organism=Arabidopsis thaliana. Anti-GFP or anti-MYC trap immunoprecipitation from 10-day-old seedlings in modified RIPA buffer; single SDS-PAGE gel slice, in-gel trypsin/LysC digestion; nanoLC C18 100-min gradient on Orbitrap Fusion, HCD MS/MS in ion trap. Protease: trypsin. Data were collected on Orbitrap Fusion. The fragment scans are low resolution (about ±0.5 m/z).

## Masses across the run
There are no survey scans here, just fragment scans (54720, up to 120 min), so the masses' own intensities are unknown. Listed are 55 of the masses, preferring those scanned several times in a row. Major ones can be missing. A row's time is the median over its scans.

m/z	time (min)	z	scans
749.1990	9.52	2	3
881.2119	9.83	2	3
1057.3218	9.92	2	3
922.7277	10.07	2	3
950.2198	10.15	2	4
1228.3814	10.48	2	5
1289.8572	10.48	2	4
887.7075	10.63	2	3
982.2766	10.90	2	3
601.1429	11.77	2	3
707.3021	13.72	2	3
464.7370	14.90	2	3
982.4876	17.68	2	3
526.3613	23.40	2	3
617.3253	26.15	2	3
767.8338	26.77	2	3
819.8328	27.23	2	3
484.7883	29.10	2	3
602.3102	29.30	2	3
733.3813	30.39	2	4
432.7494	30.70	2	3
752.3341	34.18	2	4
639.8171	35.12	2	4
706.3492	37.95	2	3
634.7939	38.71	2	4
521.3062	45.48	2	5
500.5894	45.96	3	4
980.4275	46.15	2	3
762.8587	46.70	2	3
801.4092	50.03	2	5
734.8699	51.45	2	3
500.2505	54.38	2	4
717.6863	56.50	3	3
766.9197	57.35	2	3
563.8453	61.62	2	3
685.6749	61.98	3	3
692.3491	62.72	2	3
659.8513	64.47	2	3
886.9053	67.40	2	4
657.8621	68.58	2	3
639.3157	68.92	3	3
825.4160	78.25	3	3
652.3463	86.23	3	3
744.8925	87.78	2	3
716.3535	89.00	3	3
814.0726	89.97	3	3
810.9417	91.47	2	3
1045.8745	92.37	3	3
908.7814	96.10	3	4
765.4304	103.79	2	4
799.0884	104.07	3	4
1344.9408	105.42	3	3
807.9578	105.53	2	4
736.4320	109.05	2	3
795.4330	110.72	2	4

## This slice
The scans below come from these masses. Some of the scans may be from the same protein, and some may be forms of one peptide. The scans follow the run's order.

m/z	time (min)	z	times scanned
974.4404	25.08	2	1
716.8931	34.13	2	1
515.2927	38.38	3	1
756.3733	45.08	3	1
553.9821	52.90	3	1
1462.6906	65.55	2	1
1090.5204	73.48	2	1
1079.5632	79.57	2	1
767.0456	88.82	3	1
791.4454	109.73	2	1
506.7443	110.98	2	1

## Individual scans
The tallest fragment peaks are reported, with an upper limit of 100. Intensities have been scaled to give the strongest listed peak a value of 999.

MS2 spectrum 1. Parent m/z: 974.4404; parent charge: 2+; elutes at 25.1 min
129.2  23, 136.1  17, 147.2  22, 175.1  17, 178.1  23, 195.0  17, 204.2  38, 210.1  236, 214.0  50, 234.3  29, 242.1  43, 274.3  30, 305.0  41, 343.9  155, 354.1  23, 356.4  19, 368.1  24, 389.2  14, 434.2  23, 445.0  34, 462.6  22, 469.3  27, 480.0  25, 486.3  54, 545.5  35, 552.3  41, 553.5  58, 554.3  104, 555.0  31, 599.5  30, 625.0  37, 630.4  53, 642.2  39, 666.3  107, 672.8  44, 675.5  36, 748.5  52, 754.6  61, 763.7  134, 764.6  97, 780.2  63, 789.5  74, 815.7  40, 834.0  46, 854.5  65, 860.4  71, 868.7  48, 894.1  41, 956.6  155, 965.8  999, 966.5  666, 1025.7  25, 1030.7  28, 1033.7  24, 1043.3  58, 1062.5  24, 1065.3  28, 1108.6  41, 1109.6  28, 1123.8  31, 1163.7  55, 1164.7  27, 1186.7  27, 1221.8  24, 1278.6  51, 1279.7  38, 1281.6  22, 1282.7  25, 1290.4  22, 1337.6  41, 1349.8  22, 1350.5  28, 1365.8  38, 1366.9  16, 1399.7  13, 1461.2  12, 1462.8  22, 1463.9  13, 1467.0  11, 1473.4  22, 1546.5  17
Ions assigned:
- 147.2: y1
- 434.2: y4
- 1163.7: y11
- 1278.6: y12
- 1349.8: y13
- 675.5: y13^2
- 1462.8: y14
- 789.5: y15^2
- 242.1: b2
- 486.3: b4
- 599.5: b5
- 1399.7: b13
- 129.2: y1-H2O
- 666.3: y13-H2O^2
- 469.3: b4-NH3
- 965.8: precursor-H2O^2
- 1164.7: y11 isotope
- 1279.7: y12 isotope
- 1463.9: y14 isotope
Ranked matches:
- QLEDIADNKAEGDDESAK | firm
Protein: TSA1-like protein (NAI2, Q9LSB4)

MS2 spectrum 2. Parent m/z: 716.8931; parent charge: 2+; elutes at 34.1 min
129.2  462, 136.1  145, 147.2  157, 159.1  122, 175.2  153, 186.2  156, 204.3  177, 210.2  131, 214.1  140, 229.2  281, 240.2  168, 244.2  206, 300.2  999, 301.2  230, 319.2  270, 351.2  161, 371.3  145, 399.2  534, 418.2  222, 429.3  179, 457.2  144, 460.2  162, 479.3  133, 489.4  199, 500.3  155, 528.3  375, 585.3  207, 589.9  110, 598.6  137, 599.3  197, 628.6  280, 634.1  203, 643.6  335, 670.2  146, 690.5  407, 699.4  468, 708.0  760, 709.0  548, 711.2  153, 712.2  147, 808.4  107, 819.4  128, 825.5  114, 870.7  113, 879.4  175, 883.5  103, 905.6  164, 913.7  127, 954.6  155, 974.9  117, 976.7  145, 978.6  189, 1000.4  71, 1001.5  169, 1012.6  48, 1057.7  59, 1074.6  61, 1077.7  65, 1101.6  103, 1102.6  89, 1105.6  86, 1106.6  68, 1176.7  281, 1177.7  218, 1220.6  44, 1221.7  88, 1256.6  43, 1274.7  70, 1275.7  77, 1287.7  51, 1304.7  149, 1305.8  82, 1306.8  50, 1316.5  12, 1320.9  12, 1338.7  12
Ions assigned:
- 147.2: y1
- 204.3: y2
- 479.3: y4
- 905.6: y8
- 976.7: y9
- 1105.6: y10
- 1176.7: y11
- 1304.7: y12
- 457.2: b4
- 528.3: b5
- 599.3: b6
- 825.5: b8
- 954.6: b9
- 1101.6: b10
- 129.2: y1-H2O
- 186.2: y2-H2O
- 1287.7: y12-NH3
- 240.2: b2-NH3
- 229.2: a2
- 300.2: a3
- 429.3: a4
- 500.3: a5
- 708.0: precursor-H2O^2
- 1102.6: b10 isotope
- 1106.6: y10 isotope
- 1177.7: y11 isotope
- 1305.8: y12 isotope
Ranked matches:
- KQAEAALIEFQGK | firm
Protein: hypothetical protein (AN1_LOCUS17500, A0A654FMW9)

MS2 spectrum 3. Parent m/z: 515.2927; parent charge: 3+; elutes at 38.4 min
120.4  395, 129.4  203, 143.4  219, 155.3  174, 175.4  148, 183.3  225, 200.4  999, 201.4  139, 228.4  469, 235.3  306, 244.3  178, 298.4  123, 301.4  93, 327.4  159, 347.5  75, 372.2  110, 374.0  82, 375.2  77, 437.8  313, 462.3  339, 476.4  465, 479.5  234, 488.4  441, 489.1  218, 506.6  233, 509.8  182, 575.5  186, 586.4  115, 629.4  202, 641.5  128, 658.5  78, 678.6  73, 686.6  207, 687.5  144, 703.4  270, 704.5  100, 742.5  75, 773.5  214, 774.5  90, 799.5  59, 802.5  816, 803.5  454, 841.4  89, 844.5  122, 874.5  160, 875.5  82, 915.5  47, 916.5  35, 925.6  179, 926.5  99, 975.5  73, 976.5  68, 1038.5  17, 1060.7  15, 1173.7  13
Ions assigned: none made
Ranked matches: no reliable match

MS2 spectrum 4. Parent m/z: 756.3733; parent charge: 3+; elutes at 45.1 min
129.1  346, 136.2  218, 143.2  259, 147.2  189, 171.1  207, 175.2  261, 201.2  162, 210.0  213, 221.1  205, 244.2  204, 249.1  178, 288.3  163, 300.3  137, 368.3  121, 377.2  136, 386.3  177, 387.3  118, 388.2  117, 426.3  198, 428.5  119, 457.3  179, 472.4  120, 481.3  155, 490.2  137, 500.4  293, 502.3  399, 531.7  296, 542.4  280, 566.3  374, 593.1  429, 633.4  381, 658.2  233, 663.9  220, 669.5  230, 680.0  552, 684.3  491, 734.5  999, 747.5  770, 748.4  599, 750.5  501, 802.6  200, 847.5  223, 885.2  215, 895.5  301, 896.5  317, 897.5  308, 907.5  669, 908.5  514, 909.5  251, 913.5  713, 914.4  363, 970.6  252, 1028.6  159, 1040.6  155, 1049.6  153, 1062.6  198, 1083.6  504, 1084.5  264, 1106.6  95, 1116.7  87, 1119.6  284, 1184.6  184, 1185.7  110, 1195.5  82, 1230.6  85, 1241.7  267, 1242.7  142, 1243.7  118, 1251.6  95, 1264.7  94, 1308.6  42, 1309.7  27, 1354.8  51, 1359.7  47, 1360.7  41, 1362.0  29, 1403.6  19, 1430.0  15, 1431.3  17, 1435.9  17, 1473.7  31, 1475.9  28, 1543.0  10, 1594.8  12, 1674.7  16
Ions assigned:
- 147.2: y1
- 426.3: y4
- 684.3: y6
- 913.5: y8
- 457.3: y8^2
- 1184.6: y11
- 171.1: b2
- 300.3: b3
- 669.5: b6
- 428.5: b8^2
- 970.6: b9
- 1241.7: b12
- 1354.8: b13
- 129.1: y1-H2O
- 201.2: y2-NH3
- 895.5: y8-H2O
- 896.5: y8-NH3
- 143.2: a2
- 542.4: y10^2 or b10^2
- 593.1: b11^2 or y11^2
- 1083.6: y10 or b10
- 750.5: precursor-H2O^3
- 914.4: y8 isotope
- 1185.7: y11 isotope
- 1242.7: b12 isotope
Ranked matches:
- GLEQLKADDLTGINDEEHAAK | firm
Protein: TSA1-like protein (NAI2, Q9LSB4)

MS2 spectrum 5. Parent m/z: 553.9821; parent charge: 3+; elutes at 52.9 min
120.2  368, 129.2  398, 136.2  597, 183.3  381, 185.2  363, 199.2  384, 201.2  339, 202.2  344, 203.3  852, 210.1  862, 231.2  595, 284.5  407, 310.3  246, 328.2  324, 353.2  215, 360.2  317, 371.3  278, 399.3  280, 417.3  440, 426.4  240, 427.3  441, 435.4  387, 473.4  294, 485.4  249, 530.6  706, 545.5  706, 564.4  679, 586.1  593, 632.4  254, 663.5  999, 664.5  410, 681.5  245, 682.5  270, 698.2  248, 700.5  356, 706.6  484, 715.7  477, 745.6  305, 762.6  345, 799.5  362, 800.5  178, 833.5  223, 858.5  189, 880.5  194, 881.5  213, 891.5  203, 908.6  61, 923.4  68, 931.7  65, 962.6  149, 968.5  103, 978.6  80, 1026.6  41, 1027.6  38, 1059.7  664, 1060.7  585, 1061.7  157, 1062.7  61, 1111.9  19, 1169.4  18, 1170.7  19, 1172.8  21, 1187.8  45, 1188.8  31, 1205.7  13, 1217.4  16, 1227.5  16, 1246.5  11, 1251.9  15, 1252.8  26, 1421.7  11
Ions assigned:
- 473.4: y4
- 700.5: y6
- 799.5: y7
- 962.6: y8
- 1059.7: y9
- 530.6: y9^2
- 715.7: y12^2
- 231.2: b2
- 360.2: b3
- 698.2: b6
- 682.5: y6-H2O
- 203.3: a2
- 136.2: immonium Y
- 800.5: y7 isotope
Ranked matches:
- TEELQPYVLNVVKK | firm
Protein: Aspartate aminotransferase, chloroplastic (ASP5, P46248)

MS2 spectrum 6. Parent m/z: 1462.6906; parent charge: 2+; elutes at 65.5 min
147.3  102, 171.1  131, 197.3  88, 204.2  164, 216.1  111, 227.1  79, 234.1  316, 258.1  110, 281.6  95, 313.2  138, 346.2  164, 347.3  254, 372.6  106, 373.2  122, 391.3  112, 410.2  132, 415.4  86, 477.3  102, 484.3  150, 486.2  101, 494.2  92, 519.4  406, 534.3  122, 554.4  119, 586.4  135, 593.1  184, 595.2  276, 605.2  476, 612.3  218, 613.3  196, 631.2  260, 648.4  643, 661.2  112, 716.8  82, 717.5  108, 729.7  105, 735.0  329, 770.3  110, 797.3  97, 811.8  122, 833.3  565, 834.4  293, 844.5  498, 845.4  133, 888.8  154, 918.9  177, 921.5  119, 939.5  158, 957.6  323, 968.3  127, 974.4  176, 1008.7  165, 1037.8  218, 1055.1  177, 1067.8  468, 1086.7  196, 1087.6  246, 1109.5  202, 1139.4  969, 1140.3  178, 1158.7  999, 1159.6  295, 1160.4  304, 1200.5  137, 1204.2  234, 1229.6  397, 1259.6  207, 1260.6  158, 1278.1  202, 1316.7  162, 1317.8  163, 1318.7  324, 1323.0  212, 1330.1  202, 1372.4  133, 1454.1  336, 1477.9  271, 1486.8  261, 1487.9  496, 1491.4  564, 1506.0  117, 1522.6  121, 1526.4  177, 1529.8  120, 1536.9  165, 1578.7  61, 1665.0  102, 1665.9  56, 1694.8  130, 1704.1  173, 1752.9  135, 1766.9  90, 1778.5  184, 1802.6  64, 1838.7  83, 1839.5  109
Ions assigned:
- 147.3: y1
- 234.1: y2
- 347.3: y3
- 605.2: y5
- 1158.7: y10
- 1229.6: y11
- 1316.7: y12
- 1665.0: y16
- 1838.7: y18
- 1139.4: y22^2
- 391.3: b4
- 519.4: b5
- 648.4: b6
- 844.5: b8
- 957.6: b9
- 1086.7: b10
- 1766.9: b18
- 171.1: b2-H2O
- 373.2: b4-H2O
- 631.2: b6-NH3
- 939.5: b9-H2O
- 717.5: a7 or y6-NH3
- 833.3: y7 or y16^2
- 1454.1: precursor-H2O^2
- 845.4: b8 isotope
- 1159.6: y10 isotope
- 1317.8: y12 isotope
- 1665.9: y16 isotope
- 1839.5: y18 isotope
Ranked matches:
- STTTQEPVLESSSSSSSAPEVVEEEISK | firm
Protein: hypothetical protein (AN1_LOCUS17500, A0A654FMW9)

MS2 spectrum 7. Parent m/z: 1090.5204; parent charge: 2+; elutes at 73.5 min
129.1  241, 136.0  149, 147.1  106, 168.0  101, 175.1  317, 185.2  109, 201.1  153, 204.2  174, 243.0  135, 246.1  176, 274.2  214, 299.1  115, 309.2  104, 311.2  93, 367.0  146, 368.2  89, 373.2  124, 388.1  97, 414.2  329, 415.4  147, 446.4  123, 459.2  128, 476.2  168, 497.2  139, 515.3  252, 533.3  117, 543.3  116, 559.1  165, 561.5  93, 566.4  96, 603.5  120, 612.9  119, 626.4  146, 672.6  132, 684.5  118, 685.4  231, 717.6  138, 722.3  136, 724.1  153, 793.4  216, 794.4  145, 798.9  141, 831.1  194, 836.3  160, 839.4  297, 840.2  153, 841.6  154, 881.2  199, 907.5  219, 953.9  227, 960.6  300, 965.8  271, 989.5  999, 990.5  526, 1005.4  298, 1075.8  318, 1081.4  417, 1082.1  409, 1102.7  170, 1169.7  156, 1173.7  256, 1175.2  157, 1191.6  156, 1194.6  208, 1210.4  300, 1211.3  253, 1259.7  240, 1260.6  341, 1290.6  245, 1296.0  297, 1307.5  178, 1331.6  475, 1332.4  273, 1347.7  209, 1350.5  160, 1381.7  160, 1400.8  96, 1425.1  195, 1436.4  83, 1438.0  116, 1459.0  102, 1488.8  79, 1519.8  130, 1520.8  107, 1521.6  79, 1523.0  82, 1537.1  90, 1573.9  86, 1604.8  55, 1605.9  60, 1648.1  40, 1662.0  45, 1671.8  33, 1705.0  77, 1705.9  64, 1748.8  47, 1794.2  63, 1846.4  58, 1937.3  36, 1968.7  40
Ions assigned: none made
Ranked matches: no peptide assigned

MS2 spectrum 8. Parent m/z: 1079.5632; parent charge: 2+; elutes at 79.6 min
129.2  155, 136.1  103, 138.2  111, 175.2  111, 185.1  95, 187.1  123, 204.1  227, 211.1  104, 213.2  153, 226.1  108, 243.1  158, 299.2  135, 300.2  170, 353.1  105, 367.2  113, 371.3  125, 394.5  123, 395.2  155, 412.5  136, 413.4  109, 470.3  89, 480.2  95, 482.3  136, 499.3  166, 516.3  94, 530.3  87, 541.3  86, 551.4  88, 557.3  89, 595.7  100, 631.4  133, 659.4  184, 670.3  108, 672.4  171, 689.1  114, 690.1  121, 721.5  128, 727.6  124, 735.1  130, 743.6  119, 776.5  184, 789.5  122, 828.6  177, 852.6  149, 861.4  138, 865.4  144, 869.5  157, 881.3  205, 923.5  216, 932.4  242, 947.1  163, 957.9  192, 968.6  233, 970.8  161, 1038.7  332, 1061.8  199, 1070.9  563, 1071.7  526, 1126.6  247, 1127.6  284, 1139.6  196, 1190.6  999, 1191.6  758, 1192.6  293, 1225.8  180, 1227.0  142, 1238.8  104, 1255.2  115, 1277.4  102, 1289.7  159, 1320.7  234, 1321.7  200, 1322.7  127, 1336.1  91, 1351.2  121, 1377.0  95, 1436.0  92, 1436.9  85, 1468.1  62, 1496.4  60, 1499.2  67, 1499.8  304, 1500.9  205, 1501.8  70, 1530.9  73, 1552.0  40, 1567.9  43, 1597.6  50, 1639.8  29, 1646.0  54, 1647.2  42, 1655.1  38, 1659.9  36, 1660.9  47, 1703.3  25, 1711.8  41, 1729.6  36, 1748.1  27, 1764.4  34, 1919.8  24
Ions assigned:
- 175.2: y1
- 776.5: y6
- 923.5: y7
- 1190.6: y10
- 1289.7: y11
- 1499.8: y13
- 1659.9: y14
- 299.2: b3
- 499.3: b5
- 659.4: b6
- 869.5: b8
- 968.6: b9
- 395.2: b4-NH3
- 482.3: b5-NH3
- 852.6: b8-NH3
- 631.4: a6
- 1070.9: precursor-H2O^2
- 136.1: immonium Y
- 1191.6: y10 isotope
- 1500.9: y13 isotope
Ranked matches:
- QIGISC[+57.0215]PIVPGIM[+15.9949]PINNYR | firm
Protein: Methylenetetrahydrofolate reductase (NADH) 2 (MTHFR2, O80585)

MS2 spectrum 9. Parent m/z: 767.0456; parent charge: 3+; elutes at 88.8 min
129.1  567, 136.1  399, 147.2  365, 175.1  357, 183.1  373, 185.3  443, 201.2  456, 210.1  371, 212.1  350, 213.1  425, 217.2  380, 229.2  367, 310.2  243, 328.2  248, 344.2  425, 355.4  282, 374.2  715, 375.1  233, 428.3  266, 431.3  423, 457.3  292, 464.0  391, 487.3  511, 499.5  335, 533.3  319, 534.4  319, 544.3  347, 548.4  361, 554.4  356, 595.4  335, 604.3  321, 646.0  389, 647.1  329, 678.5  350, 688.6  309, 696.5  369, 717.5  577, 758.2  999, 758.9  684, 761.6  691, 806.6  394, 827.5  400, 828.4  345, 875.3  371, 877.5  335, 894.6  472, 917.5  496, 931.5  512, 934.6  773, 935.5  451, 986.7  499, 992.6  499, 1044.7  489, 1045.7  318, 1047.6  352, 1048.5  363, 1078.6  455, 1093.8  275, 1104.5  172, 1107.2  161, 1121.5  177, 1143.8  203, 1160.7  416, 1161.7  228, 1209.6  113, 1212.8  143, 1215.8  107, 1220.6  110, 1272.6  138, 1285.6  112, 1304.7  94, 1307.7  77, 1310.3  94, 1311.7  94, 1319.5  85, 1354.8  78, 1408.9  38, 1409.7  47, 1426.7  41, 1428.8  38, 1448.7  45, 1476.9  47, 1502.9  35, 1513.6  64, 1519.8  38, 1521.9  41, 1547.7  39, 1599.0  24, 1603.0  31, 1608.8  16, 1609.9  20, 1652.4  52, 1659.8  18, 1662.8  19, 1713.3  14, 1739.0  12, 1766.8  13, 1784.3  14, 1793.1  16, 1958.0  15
Ions assigned: none made
Ranked matches: unknown

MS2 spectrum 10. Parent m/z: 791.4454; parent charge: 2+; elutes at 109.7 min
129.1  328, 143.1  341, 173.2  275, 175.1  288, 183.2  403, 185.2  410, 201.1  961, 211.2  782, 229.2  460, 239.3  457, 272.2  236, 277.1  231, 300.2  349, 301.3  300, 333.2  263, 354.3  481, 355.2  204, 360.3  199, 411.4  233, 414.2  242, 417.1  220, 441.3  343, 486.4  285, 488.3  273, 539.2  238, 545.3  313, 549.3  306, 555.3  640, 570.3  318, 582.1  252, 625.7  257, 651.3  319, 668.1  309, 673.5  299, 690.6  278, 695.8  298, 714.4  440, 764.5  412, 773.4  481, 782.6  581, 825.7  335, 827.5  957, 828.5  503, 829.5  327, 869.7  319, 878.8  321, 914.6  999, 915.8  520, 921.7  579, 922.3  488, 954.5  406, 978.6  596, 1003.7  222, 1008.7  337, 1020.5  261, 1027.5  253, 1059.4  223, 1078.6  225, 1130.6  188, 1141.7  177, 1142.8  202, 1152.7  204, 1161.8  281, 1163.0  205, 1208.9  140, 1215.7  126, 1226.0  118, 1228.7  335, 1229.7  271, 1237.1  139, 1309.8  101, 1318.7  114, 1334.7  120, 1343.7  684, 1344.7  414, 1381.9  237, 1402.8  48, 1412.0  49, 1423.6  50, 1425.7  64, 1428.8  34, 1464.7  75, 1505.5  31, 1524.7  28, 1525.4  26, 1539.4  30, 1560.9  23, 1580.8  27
Ions assigned:
- 175.1: y1
- 488.3: y4
- 827.5: y7
- 414.2: y7^2
- 914.6: y8
- 1027.5: y9
- 1141.7: y11
- 1228.7: y12
- 1343.7: y13
- 239.3: b2
- 354.3: b3
- 441.3: b4
- 555.3: b6
- 211.2: a2
- 782.6: precursor-H2O^2
- 828.5: y7 isotope
- 915.8: y8 isotope
- 1229.7: y12 isotope
- 1344.7: y13 isotope
Ranked matches:
- [+26.0157]-VLDSGGLSPELSILR | good
Protein: Protein transport protein SEC31 homolog B (SEC31B, Q8L611)

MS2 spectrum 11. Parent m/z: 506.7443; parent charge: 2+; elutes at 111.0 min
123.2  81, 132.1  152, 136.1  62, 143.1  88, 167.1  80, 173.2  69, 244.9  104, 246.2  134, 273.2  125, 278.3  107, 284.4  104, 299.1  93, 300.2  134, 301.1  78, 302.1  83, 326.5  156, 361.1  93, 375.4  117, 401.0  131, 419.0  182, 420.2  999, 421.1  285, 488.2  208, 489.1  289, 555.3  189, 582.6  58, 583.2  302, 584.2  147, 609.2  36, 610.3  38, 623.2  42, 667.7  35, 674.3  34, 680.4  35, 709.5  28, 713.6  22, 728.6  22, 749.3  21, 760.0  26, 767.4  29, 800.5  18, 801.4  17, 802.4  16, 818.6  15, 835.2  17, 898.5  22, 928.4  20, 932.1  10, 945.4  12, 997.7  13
Ions assigned:
- 132.1: y1
- 246.2: y2
- 273.2: b2
- 420.2: b3
- 583.2: b4
- 680.4: b5
- 767.4: b6
- 749.3: b6-H2O
- 136.1: immonium Y
- 421.1: b3 isotope
- 584.2: b4 isotope
Ranked matches:
- [+26.0157]-VFM[+15.9949]YPSNI | good
Protein: Large ribosomal subunit protein eL33y (RPL35AC, Q9C912) (or a close relative)

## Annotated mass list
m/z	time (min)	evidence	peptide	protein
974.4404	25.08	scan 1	QLEDIADNKAEGDDESAK	NAI2
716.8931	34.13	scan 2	KQAEAALIEFQGK	hypothetical protein (A0A654FMW9)
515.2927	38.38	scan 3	unknown	-
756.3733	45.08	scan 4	GLEQLKADDLTGINDEEHAAK	NAI2
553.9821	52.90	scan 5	TEELQPYVLNVVKK	ASP5
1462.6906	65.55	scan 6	STTTQEPVLESSSSSSSAPEVVEEEISK	hypothetical protein (A0A654FMW9)
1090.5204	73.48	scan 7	unknown	-
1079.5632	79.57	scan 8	QIGISC[+57.0215]PIVPGIM[+15.9949]PINNYR	MTHFR2
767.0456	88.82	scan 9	unknown	-
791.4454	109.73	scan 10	[+26.0157]-VLDSGGLSPELSILR	SEC31B
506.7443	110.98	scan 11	[+26.0157]-VFM[+15.9949]YPSNI	RPL35AC (or a close relative)

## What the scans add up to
- Scans 1 and 4: 2 peptides of TSA1-like protein (NAI2, Q9LSB4). These scans cover residues 203-223 and 322-339 of its 772 residues.
- Scans 2 and 6: 2 peptides of hypothetical protein (AN1_LOCUS17500, A0A654FMW9). These scans cover residues 66-93 and 242-254 of its 304 residues.